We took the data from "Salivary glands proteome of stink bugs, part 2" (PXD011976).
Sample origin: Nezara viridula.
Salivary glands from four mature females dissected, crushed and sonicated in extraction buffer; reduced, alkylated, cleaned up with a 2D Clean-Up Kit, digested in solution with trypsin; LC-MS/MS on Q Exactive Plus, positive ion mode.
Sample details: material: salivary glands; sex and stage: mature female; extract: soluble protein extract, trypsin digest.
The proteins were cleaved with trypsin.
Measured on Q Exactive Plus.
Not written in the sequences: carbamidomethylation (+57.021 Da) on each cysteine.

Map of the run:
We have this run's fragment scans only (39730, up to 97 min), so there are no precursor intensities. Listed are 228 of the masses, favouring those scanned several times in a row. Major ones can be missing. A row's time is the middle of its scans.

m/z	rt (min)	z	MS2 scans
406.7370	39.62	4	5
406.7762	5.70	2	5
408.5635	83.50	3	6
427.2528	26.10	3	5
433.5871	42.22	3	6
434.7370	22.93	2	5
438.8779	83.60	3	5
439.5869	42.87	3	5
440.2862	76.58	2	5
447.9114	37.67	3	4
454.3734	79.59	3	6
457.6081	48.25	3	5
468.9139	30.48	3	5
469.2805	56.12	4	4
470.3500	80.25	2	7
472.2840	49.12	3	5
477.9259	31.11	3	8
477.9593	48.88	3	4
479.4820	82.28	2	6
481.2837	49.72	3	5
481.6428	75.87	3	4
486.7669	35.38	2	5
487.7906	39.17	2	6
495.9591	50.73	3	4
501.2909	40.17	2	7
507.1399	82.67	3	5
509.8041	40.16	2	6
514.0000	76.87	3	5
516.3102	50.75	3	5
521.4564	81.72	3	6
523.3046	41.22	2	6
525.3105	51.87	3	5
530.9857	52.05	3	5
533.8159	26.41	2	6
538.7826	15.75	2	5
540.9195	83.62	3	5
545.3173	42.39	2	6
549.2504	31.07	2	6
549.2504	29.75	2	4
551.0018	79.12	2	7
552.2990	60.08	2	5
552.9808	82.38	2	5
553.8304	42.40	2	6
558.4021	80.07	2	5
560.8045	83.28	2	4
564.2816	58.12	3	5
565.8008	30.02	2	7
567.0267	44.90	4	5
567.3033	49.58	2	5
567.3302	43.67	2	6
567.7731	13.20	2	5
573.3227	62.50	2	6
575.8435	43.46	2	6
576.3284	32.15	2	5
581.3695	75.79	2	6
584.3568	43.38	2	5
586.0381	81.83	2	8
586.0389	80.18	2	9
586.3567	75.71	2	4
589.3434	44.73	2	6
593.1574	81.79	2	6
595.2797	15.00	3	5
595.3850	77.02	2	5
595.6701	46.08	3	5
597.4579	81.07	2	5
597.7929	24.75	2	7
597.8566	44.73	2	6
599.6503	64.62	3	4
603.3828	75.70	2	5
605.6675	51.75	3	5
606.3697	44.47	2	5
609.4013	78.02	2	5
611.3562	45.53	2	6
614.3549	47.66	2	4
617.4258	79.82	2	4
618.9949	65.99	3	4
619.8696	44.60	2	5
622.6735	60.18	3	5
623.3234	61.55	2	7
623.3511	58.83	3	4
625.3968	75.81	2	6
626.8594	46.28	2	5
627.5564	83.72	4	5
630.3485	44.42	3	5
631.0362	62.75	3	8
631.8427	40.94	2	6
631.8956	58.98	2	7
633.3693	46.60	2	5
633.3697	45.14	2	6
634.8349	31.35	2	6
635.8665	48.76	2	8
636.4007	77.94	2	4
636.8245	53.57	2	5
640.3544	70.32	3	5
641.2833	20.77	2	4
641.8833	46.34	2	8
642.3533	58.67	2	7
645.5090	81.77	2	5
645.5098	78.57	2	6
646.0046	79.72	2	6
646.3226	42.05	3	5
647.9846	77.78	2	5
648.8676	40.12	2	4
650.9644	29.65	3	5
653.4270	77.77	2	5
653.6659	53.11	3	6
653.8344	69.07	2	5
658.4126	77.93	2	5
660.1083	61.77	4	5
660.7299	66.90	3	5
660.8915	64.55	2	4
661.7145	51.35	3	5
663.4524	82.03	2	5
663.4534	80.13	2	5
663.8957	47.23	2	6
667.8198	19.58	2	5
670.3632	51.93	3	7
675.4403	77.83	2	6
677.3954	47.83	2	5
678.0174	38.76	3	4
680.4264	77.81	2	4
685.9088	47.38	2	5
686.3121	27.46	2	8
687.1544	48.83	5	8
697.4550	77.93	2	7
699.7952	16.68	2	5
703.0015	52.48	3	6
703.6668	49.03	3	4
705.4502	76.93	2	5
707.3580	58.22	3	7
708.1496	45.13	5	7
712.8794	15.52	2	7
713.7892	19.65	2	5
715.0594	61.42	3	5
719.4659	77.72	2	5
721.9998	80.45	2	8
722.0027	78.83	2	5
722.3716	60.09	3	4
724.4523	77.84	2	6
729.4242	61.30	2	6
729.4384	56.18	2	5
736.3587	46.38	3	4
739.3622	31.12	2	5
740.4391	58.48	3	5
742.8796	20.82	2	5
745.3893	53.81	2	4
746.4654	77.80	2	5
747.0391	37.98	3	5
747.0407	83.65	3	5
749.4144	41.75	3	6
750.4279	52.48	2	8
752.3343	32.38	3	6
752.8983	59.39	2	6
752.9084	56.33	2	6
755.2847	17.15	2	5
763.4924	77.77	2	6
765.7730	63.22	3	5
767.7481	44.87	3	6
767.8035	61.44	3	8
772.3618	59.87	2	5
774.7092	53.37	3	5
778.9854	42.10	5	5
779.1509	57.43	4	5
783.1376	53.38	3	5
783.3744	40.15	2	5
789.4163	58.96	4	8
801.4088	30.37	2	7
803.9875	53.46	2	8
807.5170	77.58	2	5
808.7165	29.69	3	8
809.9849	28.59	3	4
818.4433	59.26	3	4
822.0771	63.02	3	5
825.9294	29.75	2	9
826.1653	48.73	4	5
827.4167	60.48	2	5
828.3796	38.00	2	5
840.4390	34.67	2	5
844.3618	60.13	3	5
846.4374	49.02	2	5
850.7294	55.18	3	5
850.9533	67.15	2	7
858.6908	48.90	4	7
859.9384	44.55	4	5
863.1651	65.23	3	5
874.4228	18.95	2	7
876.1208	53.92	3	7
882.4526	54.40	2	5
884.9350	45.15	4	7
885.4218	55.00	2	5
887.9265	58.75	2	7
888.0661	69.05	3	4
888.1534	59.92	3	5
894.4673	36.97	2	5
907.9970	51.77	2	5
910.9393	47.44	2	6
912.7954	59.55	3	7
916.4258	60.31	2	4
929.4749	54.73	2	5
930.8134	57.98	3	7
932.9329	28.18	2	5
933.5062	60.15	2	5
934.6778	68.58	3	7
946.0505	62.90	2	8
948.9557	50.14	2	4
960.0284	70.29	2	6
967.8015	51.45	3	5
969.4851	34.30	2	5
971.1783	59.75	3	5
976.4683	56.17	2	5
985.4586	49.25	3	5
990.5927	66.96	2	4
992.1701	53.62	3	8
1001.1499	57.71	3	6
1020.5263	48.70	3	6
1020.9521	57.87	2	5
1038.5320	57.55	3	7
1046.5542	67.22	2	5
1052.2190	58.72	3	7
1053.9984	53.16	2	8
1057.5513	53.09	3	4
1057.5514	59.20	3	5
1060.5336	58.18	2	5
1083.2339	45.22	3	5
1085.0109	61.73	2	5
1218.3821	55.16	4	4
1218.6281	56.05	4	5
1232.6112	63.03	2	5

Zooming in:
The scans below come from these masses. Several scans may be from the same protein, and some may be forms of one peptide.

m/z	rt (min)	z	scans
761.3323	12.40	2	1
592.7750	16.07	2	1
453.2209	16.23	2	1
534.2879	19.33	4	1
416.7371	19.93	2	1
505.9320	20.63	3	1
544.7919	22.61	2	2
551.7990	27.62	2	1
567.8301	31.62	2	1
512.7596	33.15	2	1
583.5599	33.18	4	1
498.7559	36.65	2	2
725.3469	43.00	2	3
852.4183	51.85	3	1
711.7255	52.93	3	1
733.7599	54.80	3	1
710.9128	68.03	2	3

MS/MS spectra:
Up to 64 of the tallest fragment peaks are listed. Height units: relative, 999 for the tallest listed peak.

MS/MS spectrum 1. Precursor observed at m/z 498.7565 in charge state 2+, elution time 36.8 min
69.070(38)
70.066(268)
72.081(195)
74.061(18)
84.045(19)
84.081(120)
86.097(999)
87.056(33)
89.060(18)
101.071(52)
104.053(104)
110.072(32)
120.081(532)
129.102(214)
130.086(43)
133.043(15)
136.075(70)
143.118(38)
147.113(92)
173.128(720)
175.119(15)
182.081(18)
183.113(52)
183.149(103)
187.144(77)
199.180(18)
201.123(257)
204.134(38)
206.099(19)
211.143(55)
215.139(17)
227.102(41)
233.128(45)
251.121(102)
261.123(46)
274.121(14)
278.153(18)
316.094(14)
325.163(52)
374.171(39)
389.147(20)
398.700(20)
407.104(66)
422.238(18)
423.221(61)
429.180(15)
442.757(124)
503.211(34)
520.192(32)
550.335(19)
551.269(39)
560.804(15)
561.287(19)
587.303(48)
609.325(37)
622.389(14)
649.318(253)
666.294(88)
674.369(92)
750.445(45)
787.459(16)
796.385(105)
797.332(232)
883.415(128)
Fragment matches: {"imm. P": 70.07, "imm. E-H2O": 84.05, "imm. K-NH3": 84.08, "imm. L/I": 86.10, "imm. F": 120.08, "y1-H2O": 129.10, "y1-NH3": 130.09, "y1": 147.11, "a2": 173.13, "b2-H2O": 183.11, "b2": 201.12, "int. PE": 227.10, "y5++": 325.16, "int. FPE": 374.17, "y6++": 398.70, "y3": 423.22, "int. PEFE": 503.21, "y5": 649.32, "y6": 796.39, "y7": 883.42}
Best match: ISFPEFEK
Confidence: fairly confident
Could also be: none found
Protein: Plastin-2 (NEZAVI_LOCUS3839, A0A9P0EFZ8)

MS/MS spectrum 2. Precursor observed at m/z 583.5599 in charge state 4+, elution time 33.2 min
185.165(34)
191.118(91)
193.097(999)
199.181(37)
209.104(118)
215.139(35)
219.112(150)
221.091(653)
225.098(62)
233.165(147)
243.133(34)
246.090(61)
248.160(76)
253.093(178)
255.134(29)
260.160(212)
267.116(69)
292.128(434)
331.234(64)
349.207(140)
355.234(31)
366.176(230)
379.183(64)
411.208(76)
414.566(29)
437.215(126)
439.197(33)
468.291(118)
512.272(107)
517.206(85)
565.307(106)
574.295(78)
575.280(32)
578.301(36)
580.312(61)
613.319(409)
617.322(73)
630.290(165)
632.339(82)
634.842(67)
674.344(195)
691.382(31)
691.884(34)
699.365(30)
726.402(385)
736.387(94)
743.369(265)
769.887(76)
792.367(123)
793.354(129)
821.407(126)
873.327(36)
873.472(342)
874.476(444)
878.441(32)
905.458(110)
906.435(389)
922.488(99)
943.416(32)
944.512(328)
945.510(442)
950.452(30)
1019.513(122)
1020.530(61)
Fragment matches: {"b2": 209.10, "y7++": 411.21, "b11++": 578.30, "y10-NH3++": 580.31, "y5": 617.32, "b12++": 634.84, "y6": 674.34, "b13++": 691.38, "b13++ M+1": 691.88, "y7": 821.41, "y8": 950.45}
Best match: AHGIGVHKPEEILEFGQNDLK
Confidence: fairly confident
Could also be: none found
Protein: Failed axon connections (NEZAVI_LOCUS5402, A0A9P0EEL5)
Likely interfering peptide: GYAFITYTTK/2 at m/z 582.80, with b2 221.09, y2 248.16, b3 292.13, y3 349.21, b4 439.20, y4 512.27, y5 613.32, y6 726.40, y7 873.47

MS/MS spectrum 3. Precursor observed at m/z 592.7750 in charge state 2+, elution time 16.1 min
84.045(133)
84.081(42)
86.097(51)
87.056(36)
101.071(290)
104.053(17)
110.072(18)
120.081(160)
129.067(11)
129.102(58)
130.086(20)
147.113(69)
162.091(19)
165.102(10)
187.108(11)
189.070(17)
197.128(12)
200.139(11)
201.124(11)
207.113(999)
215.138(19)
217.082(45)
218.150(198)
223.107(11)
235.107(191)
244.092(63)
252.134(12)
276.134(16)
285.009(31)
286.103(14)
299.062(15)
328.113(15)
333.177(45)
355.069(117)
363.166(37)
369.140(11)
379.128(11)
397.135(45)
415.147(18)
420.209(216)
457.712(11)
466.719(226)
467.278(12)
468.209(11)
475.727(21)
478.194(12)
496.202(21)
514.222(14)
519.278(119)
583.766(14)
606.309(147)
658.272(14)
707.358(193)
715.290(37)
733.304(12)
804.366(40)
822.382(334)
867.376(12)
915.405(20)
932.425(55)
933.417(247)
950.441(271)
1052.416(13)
Fragment matches: {"imm. Q-NH3": 84.05, "imm. K-NH3": 84.08, "imm. Q": 101.07, "imm. F": 120.08, "y1-H2O": 129.10, "y1-NH3": 130.09, "y1": 147.11, "int. SV": 187.11, "y2-H2O": 200.14, "y2-NH3": 201.12, "a2": 207.11, "int. DT": 217.08, "y2": 218.15, "b2": 235.11, "int. QD": 244.09, "int. FQ": 276.13, "y3": 333.18, "b3": 363.17, "y4": 420.21, "y9-H2O++": 466.72, "y9++": 475.73, "b4": 478.19, "y5": 519.28, "prec-H2O++": 583.77, "y6": 606.31, "y7": 707.36, "y8-H2O": 804.37, "y8": 822.38, "y9-H2O": 932.43, "y9-NH3": 933.42, "y9": 950.44}
Best match: SFQDTSVSDAK
Confidence: confident
Could also be: none found
Protein: Plastin-2 (NEZAVI_LOCUS3839, A0A9P0EFZ8)

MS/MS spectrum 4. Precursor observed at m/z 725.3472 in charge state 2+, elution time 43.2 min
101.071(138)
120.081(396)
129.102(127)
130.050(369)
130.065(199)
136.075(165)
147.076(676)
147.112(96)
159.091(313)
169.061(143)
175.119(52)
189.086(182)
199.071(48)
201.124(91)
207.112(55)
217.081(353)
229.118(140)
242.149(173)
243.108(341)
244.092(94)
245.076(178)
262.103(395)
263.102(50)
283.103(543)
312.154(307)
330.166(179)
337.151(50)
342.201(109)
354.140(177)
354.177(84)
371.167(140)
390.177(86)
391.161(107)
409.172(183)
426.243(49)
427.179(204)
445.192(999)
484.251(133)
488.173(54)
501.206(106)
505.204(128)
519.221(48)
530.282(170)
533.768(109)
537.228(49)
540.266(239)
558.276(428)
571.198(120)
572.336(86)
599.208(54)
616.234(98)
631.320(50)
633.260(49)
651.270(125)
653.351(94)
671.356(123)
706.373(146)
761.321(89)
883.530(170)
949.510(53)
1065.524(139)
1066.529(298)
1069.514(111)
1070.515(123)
Fragment matches: {"y1-H2O": 129.10, "y1": 147.11, "b2": 201.12, "b3-H2O": 312.15, "b3": 330.17, "b4-H2O": 427.18, "b4": 445.19, "a5": 530.28, "b5-H2O": 540.27, "b5": 558.28}
Best match: SLEDLVKDCENK
Confidence: tentative
Could also be: none found
Protein: Rootletin-like coiled-coil domain-containing protein (NEZAVI_LOCUS8639, A0A9P0MQM1), if the peptide is right

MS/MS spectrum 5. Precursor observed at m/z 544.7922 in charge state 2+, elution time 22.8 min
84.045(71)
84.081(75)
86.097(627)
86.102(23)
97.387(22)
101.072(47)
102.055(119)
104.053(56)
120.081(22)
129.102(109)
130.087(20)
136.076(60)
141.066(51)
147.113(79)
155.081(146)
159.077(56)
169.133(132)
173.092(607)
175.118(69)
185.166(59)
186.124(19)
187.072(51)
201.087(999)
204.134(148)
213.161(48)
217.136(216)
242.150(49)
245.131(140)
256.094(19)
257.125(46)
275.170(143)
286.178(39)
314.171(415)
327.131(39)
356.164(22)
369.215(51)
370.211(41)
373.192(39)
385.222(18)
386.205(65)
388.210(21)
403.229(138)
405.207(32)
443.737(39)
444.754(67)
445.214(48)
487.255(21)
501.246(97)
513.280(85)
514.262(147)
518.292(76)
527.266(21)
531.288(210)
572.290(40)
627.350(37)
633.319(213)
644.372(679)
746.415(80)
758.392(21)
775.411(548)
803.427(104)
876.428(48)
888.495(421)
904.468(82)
Fragment matches: {"imm. E-H2O": 84.05, "imm. K-NH3": 84.08, "imm. L/I": 86.10, "imm. Q": 101.07, "imm. E": 102.06, "imm. M": 104.05, "y1-H2O": 129.10, "y1-NH3": 130.09, "y1": 147.11, "a2": 173.09, "y2-H2O": 186.12, "b2": 201.09, "y2": 204.13, "int. LM-CO": 217.14, "int. LQ": 242.15, "int. LM": 245.13, "int. QQ": 257.13, "y3": 275.17, "a3": 286.18, "b3": 314.17, "int. MLQ": 373.19, "y4-H2O": 385.22, "y4-NH3": 386.21, "y7++": 388.21, "y4": 403.23, "y8++": 444.75, "b4": 445.21, "int. ELML": 487.26, "int. MLQQ": 501.25, "y5-NH3": 514.26, "y5": 531.29, "y6-NH3": 627.35, "y6": 644.37, "y7-NH3": 758.39, "y7": 775.41, "y8": 888.50}
Best match: AELMLQQAGK
Confidence: confident
Could also be: none found
Protein: Plastin-2 (NEZAVI_LOCUS3839, A0A9P0EFZ8)
Likely interfering peptide: ADTGLDLTER/2 at m/z 545.77, with y1 175.12, b2 187.07, y3 405.21, y4 518.29, y5 633.32, y7 803.43, y8 904.47

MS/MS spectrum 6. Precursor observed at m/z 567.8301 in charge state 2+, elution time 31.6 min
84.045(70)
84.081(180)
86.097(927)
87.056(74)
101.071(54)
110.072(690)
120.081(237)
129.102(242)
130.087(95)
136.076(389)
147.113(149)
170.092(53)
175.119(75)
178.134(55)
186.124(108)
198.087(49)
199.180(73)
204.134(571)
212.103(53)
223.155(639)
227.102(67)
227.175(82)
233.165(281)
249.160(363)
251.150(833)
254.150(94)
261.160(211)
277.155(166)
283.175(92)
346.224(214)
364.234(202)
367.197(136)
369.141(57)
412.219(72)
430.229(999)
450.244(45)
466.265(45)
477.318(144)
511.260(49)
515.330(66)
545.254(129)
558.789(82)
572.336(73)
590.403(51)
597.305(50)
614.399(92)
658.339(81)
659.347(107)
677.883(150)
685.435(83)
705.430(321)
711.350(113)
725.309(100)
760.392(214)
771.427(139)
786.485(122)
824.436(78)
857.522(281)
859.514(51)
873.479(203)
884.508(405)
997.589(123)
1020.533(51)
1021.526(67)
Fragment matches: {"imm. E-H2O": 84.05, "imm. K-NH3": 84.08, "imm. L/I": 86.10, "imm. H": 110.07, "y1-H2O": 129.10, "y1-NH3": 130.09, "y1": 147.11, "y2-H2O": 186.12, "int. LL-CO": 199.18, "y2": 204.13, "a2": 223.16, "int. PE": 227.10, "int. LL": 227.18, "b2": 251.15, "b3-H2O": 346.22, "b3": 364.23, "y4-H2O": 412.22, "y4": 430.23, "b8++": 466.27, "b4": 477.32, "y5": 545.25, "b5": 590.40, "y6": 658.34, "b6": 705.43, "y7": 771.43, "y8": 884.51, "y9": 997.59}
Best match: HLLLIDPEGK
Confidence: confident
Could also be: none found
Protein: Plastin-2 (NEZAVI_LOCUS3839, A0A9P0EFZ8)

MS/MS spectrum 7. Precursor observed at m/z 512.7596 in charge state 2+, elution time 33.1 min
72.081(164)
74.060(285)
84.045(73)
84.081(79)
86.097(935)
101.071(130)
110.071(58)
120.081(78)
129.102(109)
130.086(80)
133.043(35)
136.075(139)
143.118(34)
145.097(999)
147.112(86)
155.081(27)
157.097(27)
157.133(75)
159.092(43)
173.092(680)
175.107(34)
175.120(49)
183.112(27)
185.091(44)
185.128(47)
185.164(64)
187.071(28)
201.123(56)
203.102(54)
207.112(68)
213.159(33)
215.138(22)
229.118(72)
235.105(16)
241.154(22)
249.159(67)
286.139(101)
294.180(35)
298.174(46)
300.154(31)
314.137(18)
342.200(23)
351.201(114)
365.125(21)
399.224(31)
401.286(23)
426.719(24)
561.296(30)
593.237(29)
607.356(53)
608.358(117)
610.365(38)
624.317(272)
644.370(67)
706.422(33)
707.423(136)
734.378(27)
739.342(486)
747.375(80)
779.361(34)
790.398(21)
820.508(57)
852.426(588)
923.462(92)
Fragment matches: {"a1": 74.06, "imm. K-NH3": 84.08, "imm. L/I": 86.10, "imm. F": 120.08, "y1-H2O": 129.10, "y1-NH3": 130.09, "imm. C(cam)": 133.04, "a2": 145.10, "y1": 147.11, "b2-H2O": 155.08, "int. AL-CO": 157.13, "b2": 173.09, "int. AL": 185.13, "int. LD-CO": 201.12, "int. LD": 229.12, "y2": 294.18, "int. ALD": 300.15, "int. LDL": 342.20, "y3": 351.20, "int. CGF": 365.13, "y7++": 426.72, "y5": 624.32, "y6": 739.34, "y7": 852.43, "y8": 923.46}
Best match: TALDLCGFK
Confidence: confident
Could also be: none found
Protein: Plastin-2 (NEZAVI_LOCUS3839, A0A9P0EFZ8)

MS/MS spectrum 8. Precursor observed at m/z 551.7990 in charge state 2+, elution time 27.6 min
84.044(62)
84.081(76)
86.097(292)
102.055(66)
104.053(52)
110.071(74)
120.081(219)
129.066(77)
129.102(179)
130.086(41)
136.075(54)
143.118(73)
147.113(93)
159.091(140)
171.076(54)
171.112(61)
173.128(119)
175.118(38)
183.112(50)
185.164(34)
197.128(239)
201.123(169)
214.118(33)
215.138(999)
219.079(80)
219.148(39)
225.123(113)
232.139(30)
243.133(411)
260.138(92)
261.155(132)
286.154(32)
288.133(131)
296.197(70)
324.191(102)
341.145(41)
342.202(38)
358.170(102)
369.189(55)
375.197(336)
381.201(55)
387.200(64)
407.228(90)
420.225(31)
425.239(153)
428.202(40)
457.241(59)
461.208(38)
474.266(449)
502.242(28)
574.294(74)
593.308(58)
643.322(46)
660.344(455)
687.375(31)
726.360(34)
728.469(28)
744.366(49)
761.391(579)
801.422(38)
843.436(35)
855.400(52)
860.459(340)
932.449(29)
Fragment matches: {"imm. E-H2O": 84.04, "imm. K-NH3": 84.08, "imm. L/I": 86.10, "a1": 102.06, "y1-H2O": 129.10, "y1-NH3": 130.09, "y1": 147.11, "imm. W": 159.09, "int. VT-CO": 173.13, "int. VT-H2O": 183.11, "int. VT": 201.12, "int. VN": 214.12, "a2": 215.14, "b2-H2O": 225.12, "b2": 243.13, "int. TW-CO": 260.14, "y2": 261.16, "int. WV": 286.15, "int. TW": 288.13, "b3-H2O": 324.19, "b3": 342.20, "y3-NH3": 358.17, "int. VTW-H2O": 369.19, "y3": 375.20, "y6++": 381.20, "int. VTW": 387.20, "b4-H2O": 425.24, "y4-NH3": 457.24, "y4": 474.27, "y5-NH3": 643.32, "y5": 660.34, "y6-NH3": 744.37, "y6": 761.39, "y7-NH3": 843.44, "y7": 860.46}
Best match: EIVTWVNNK
Confidence: confident
Could also be: none found
Protein: Plastin-2 (NEZAVI_LOCUS3839, A0A9P0EFZ8)

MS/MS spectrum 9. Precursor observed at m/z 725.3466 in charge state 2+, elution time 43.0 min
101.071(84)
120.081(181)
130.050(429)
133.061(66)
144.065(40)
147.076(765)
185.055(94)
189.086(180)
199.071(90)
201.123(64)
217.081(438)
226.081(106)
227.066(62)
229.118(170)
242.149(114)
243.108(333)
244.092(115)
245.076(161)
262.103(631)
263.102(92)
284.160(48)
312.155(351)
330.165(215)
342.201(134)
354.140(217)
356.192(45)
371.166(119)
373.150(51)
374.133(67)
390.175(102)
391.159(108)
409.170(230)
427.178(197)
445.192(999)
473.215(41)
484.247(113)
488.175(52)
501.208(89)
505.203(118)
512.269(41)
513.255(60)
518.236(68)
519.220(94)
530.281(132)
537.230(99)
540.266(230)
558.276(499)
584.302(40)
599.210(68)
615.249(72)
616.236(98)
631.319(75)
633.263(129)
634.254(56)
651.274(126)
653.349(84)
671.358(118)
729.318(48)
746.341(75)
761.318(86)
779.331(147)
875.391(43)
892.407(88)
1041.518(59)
Fragment matches: no ion series assigned
Best match: unidentified

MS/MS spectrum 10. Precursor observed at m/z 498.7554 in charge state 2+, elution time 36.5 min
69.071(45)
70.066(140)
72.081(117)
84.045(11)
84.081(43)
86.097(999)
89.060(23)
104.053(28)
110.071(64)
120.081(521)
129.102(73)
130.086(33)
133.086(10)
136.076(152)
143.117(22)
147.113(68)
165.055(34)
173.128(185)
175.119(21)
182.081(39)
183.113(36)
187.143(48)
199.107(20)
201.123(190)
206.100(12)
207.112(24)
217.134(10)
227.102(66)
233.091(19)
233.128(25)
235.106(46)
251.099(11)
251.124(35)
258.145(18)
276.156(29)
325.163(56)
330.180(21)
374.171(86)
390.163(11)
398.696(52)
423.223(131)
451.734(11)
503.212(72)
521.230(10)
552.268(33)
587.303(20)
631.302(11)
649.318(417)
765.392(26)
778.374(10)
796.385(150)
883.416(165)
The same precursor as scan 1 and at about the same time. Recurring here: that scan's b2, y1, y3, y5, y5++, y6, y6++ and y7.
Fragment matches: {"imm. P": 70.07, "imm. E-H2O": 84.05, "imm. K-NH3": 84.08, "imm. L/I": 86.10, "imm. F": 120.08, "y1-H2O": 129.10, "y1-NH3": 130.09, "y1": 147.11, "a2": 173.13, "b2-H2O": 183.11, "int. PE-CO": 199.11, "b2": 201.12, "int. SF-CO": 207.11, "int. PE": 227.10, "int. SF": 235.11, "y2-H2O": 258.15, "y2": 276.16, "y5++": 325.16, "b3-H2O": 330.18, "int. FPE": 374.17, "y6++": 398.70, "y3": 423.22, "int. PEFE": 503.21, "y4": 552.27, "y5-H2O": 631.30, "y5": 649.32, "y6-H2O": 778.37, "y6": 796.39, "y7": 883.42}
Best match: ISFPEFEK
Confidence: confident
Could also be: none found
Protein: Plastin-2 (NEZAVI_LOCUS3839, A0A9P0EFZ8)

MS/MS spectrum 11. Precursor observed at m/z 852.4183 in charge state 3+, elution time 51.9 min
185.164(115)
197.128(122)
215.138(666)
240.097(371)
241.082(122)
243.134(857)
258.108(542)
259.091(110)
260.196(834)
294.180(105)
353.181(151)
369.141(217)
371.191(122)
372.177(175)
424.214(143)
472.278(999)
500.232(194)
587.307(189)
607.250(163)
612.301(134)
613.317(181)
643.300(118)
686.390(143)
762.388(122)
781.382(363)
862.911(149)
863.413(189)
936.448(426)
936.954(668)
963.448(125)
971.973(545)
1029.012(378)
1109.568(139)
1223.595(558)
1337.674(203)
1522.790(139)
Fragment matches: {"a2": 215.14, "int. EQ-H2O": 240.10, "int. EE-H2O": 241.08, "b2": 243.13, "int. EQ": 258.11, "int. EE": 259.09, "y2": 260.20, "int. EQL-H2O": 353.18, "int. EQL": 371.19, "b3": 372.18, "y4": 472.28, "b4": 500.23, "y5": 587.31, "y11++": 612.30, "b5": 613.32, "y7": 781.38, "y15++": 862.91, "y15++ M+1": 863.41, "y16++": 936.45, "y16++ M+1": 936.95, "y17-NH3++": 963.45, "y17++": 971.97, "y10": 1109.57, "y11": 1223.60, "y13": 1522.79}
Best match: LEEQLAFSDWINTNLGHDPDLK
Confidence: confident
Could also be: none found
Protein: Plastin-2 (NEZAVI_LOCUS3839, A0A9P0EFZ8)

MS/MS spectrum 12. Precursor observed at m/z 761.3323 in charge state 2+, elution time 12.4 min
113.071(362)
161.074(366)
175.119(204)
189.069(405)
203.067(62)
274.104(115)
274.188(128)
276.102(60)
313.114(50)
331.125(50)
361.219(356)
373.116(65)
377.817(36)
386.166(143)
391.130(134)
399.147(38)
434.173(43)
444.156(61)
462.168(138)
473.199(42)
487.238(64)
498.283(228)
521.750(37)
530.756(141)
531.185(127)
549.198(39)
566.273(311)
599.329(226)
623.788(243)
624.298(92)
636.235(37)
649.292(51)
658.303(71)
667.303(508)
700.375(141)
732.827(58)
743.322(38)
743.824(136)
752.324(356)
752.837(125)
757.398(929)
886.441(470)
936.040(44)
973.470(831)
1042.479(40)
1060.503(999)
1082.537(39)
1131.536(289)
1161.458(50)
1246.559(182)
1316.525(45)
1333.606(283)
Fragment matches: {"a2": 161.07, "y1": 175.12, "b2": 189.07, "int. SD": 203.07, "int. SDA": 274.10, "y2": 274.19, "b3": 276.10, "y3": 361.22, "b4-H2O": 373.12, "b4": 391.13, "a5": 434.17, "b5-H2O": 444.16, "b5": 462.17, "y9++": 487.24, "y4": 498.28, "y10-H2O++": 521.75, "y10++": 530.76, "b6-H2O": 531.19, "b6": 549.20, "y11++": 566.27, "y5": 599.33, "y12++": 623.79, "b7": 636.24, "y13-H2O++": 658.30, "y13++": 667.30, "y6": 700.38, "y14++": 732.83, "prec-H2O++": 752.32, "y7": 757.40, "y8": 886.44, "y9": 973.47, "y10": 1060.50, "y11": 1131.54, "b12": 1161.46, "y12": 1246.56, "y13": 1333.61}
Best match: GMSDASSEGTTHSVR
Confidence: confident
Could also be: none found
Protein: Plastin-2 (NEZAVI_LOCUS3839, A0A9P0EFZ8)

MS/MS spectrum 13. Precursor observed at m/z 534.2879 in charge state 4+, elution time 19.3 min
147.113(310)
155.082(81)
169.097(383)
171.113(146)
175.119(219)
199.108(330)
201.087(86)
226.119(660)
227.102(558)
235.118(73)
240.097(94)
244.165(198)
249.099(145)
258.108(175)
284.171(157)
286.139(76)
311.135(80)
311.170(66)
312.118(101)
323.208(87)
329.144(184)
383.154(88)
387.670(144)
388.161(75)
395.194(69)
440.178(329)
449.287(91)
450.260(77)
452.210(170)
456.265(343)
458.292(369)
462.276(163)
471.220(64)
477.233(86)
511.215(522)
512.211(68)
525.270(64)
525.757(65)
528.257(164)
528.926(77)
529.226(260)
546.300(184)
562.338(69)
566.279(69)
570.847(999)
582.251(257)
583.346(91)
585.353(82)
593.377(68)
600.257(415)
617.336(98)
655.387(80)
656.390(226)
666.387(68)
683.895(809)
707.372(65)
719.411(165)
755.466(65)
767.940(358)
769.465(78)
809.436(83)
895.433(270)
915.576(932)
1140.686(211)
Fragment matches: {"y1": 147.11, "int. AP": 169.10, "int. PE-CO": 199.11, "b2": 201.09, "int. PQ": 226.12, "int. PE": 227.10, "int. EQ-H2O": 240.10, "int. EQ": 258.11, "y2": 284.17, "int. AEQ-H2O": 311.14, "int. AAPA": 311.17, "b3-H2O": 312.12, "int. PPK": 323.21, "int. AEQ": 329.14, "int. PAPE": 395.19, "b4-H2O": 440.18, "int. PEPQ": 452.21, "y12+++": 456.27, "y8++": 458.29, "b5-H2O": 511.22, "b5": 529.23, "y10-NH3++": 562.34, "y10++": 570.85, "b6-H2O": 582.25, "y5": 593.38, "b6": 600.26, "y12++": 683.90, "y13++": 719.41, "y14++": 767.94, "y8": 915.58, "y10": 1140.69}
Best match: EAEQAAPAPEPQPPKPIVHK
Confidence: confident
Could also be: none found
Protein: Failed axon connections (NEZAVI_LOCUS5402, A0A9P0EEL5)

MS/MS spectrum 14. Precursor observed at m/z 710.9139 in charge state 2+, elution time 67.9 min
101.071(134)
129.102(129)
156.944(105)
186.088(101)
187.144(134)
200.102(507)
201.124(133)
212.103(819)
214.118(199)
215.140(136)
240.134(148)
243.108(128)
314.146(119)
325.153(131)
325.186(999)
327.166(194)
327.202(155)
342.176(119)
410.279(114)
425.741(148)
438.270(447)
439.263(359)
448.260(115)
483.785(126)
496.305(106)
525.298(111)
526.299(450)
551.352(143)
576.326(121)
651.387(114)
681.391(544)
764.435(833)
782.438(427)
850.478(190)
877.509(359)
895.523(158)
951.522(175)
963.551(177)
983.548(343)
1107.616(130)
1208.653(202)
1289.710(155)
Fragment matches: no ion series assigned
Best match: unknown

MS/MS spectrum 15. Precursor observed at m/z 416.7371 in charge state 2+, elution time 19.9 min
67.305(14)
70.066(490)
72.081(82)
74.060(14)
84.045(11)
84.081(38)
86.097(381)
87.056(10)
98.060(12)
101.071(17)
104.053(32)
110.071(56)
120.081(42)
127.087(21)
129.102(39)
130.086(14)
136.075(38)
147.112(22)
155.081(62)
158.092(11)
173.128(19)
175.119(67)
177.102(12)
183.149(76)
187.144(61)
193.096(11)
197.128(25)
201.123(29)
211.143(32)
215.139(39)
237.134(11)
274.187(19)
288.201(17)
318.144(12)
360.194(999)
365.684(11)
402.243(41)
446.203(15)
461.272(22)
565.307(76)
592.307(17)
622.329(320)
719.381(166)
Fragment matches: {"imm. P": 70.07, "imm. V": 72.08, "imm. Q-NH3": 84.05, "imm. L/I": 86.10, "imm. Q": 101.07, "int. PG-CO": 127.09, "imm. Y": 136.08, "int. PG": 155.08, "y1-NH3": 158.09, "y1": 175.12, "a2": 183.15, "b2": 211.14, "y2": 274.19, "int. PGY": 318.14, "y6++": 360.19, "y3": 402.24, "int. PGYQ": 446.20, "y4": 565.31, "y5": 622.33, "y6": 719.38}
Best match: LPGYQVR
Confidence: confident
Could also be: none found
Protein: Plastin-2 (NEZAVI_LOCUS3839, A0A9P0EFZ8)

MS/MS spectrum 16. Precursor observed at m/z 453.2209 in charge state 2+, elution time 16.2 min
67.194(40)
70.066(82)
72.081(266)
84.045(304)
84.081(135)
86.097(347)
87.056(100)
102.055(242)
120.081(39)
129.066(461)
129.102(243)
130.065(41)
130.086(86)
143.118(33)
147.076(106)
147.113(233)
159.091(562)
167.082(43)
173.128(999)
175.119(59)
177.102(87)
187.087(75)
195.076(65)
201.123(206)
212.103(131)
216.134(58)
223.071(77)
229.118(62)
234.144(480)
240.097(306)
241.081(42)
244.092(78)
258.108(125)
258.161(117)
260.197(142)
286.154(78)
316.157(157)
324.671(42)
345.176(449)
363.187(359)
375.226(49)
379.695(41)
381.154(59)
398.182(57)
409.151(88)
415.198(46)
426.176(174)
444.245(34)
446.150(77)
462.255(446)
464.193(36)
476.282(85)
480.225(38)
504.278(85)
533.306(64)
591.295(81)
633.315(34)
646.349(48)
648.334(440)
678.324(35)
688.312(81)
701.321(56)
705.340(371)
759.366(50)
Fragment matches: {"imm. E-H2O": 84.05, "imm. K-NH3": 84.08, "imm. E": 102.06, "y1-H2O": 129.10, "y1-NH3": 130.09, "y1": 147.11, "y2-H2O": 216.13, "y2": 234.14, "b2-H2O": 240.10, "b2-NH3": 241.08, "b2": 258.11, "y5-NH3++": 316.16, "y5++": 324.67, "y3-H2O": 345.18, "y3": 363.19, "y5": 648.33, "y6-H2O": 759.37}
Best match: QEREESK
Confidence: tentative
Could also be: none found
Protein: Uncharacterized protein (NEZAVI_LOCUS3492, A0A9P0E8C3), if the peptide is right

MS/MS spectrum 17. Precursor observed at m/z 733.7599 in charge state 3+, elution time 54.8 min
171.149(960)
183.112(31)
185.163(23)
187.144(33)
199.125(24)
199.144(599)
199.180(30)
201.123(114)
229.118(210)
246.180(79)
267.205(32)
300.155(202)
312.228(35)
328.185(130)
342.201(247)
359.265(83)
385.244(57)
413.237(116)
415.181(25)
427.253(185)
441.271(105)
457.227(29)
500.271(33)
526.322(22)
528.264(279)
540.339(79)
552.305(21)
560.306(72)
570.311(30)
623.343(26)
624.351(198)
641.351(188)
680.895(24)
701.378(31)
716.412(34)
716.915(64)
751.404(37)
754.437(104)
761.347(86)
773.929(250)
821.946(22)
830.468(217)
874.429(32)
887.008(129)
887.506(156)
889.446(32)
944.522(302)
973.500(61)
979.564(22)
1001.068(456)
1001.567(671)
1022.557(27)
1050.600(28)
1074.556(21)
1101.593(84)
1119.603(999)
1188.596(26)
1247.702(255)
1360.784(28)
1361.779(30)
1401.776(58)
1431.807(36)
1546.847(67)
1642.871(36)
Fragment matches: {"a2": 171.15, "b2": 199.14, "int. ID-CO": 201.12, "int. ID": 229.12, "y2": 246.18, "int. IDA": 300.16, "b3": 312.23, "int. VID": 328.19, "int. IDL": 342.20, "y3": 359.27, "int. LIDA": 413.24, "b4": 427.25, "int. VIDL": 441.27, "int. DLID": 457.23, "b5": 540.34, "y10++": 560.31, "y11++": 624.35, "y12++": 680.90, "y13++": 716.41, "y6": 751.40, "y14++": 773.93, "y15-NH3++": 821.95, "y15++": 830.47, "y16++": 887.01, "y16++ M+1": 887.51, "y17++": 944.52, "y18++": 1001.07, "y18++ M+1": 1001.57, "y9": 1022.56, "y19++": 1050.60, "y10-H2O": 1101.59, "y10": 1119.60, "y11": 1247.70, "y12": 1360.78, "y12 M+1": 1361.78, "y13": 1431.81, "y14": 1546.85}
Best match: VVIDLIDAIKPGTINYDLVK
Confidence: confident
Could also be: none found
Protein: Plastin-2 (NEZAVI_LOCUS3839, A0A9P0EFZ8)

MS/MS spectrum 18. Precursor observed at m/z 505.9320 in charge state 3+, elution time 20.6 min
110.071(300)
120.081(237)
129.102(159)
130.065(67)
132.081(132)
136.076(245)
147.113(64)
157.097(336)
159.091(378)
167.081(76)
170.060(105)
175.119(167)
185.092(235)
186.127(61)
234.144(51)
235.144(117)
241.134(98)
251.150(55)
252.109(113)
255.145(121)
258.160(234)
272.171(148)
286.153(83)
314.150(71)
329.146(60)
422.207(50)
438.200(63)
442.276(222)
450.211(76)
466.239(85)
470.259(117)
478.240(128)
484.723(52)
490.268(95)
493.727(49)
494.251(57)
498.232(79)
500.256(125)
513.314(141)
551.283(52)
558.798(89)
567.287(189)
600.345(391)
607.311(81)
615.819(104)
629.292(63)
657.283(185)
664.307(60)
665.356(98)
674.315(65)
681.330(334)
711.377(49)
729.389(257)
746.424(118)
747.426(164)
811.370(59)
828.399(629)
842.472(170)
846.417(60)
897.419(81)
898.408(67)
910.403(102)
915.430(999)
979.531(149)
Fragment matches: {"imm. H": 110.07, "imm. W": 159.09, "y1": 175.12, "y2-NH3": 255.15, "a2": 258.16, "y2": 272.17, "b2": 286.15, "b5-NH3++": 329.15, "y4": 442.28, "b7-NH3++": 450.21, "y9++": 490.27, "b8-NH3++": 493.73, "prec-NH3+++": 500.26, "y5": 513.31, "y10++": 558.80, "y6": 600.35, "y11-NH3++": 607.31, "y11++": 615.82, "b5-NH3": 657.28, "y12++": 665.36, "b5": 674.32, "y7-H2O": 711.38, "y7": 729.39, "y8": 842.47, "y9": 979.53}
Best match: WVNHHLESAGIPR
Confidence: confident
Could also be: none found
Protein: Plastin-2 (NEZAVI_LOCUS3839, A0A9P0EFZ8)

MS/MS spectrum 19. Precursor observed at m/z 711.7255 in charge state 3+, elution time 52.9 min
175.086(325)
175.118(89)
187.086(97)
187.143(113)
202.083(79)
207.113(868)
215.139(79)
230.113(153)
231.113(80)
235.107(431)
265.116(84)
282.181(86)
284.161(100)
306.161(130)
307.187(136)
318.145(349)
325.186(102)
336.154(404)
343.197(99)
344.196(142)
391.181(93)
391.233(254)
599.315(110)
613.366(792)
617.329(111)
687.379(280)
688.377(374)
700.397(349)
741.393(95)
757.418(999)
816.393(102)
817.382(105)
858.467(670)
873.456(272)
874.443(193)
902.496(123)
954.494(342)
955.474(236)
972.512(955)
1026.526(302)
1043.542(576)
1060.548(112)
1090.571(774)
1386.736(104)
Fragment matches: {"y1": 175.12, "int. TL-CO": 187.14, "a2": 207.11, "int. TL": 215.14, "int. TQ": 230.11, "b2": 235.11, "int. YT": 265.12, "y5++": 307.19, "b3-H2O": 318.15, "int. LTQ-H2O": 325.19, "b3": 336.15, "int. LTQ": 343.20, "y5": 613.37, "b6-H2O": 617.33, "y6": 700.40, "y14-NH3++": 741.39, "y7": 757.42, "y8": 858.47, "y9-H2O": 954.49, "y9-NH3": 955.47, "y9": 972.51, "y10-NH3": 1026.53, "y10": 1043.54}
Best match: AYTLSVLTQLANTGSPIVER
Confidence: fairly confident
Could also be: none found
Protein: Plastin-2 (NEZAVI_LOCUS3839, A0A9P0EFZ8)

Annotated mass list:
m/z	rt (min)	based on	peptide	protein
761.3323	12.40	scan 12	GMSDASSEGTTHSVR	Plastin-2 (A0A9P0EFZ8)
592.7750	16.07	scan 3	SFQDTSVSDAK	Plastin-2 (A0A9P0EFZ8)
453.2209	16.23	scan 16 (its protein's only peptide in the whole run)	QEREESK (uncertain)	Uncharacterized protein (A0A9P0E8C3), if the peptide is right (rests on one peptide)
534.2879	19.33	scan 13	EAEQAAPAPEPQPPKPIVHK	Failed axon connections (A0A9P0EEL5)
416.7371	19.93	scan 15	LPGYQVR	Plastin-2 (A0A9P0EFZ8)
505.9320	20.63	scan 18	WVNHHLESAGIPR	Plastin-2 (A0A9P0EFZ8)
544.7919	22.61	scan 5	AELMLQQAGK	Plastin-2 (A0A9P0EFZ8)
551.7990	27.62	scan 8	EIVTWVNNK	Plastin-2 (A0A9P0EFZ8)
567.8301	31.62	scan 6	HLLLIDPEGK	Plastin-2 (A0A9P0EFZ8)
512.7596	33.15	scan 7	TALDLCGFK	Plastin-2 (A0A9P0EFZ8)
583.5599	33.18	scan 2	AHGIGVHKPEEILEFGQNDLK	Failed axon connections (A0A9P0EEL5)
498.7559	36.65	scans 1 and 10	ISFPEFEK	Plastin-2 (A0A9P0EFZ8)
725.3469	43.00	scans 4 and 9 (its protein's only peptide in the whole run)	SLEDLVKDCENK (only a guess)	Rootletin-like coiled-coil domain-containing protein (A0A9P0MQM1), if the peptide is right (rests on one peptide)
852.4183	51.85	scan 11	LEEQLAFSDWINTNLGHDPDLK	Plastin-2 (A0A9P0EFZ8)
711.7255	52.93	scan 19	AYTLSVLTQLANTGSPIVER	Plastin-2 (A0A9P0EFZ8)
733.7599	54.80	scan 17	VVIDLIDAIKPGTINYDLVK	Plastin-2 (A0A9P0EFZ8)
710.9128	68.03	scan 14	not assigned	-

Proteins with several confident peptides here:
- Scans 1, 3, 5, 6, 7, 8, 10, 11, 12, 15, 17, 18 and 19: 12 peptides of Plastin-2 (NEZAVI_LOCUS3839, A0A9P0EFZ8). These scans cover residues 50-65, 80-87, 116-162, 284-296, 339-348, 504-532 and 544-574 of its 635 residues.
- Scans 2 and 13: 2 peptides of Failed axon connections (NEZAVI_LOCUS5402, A0A9P0EEL5). These scans cover residues 35-54 and 215-235 of its 374 residues.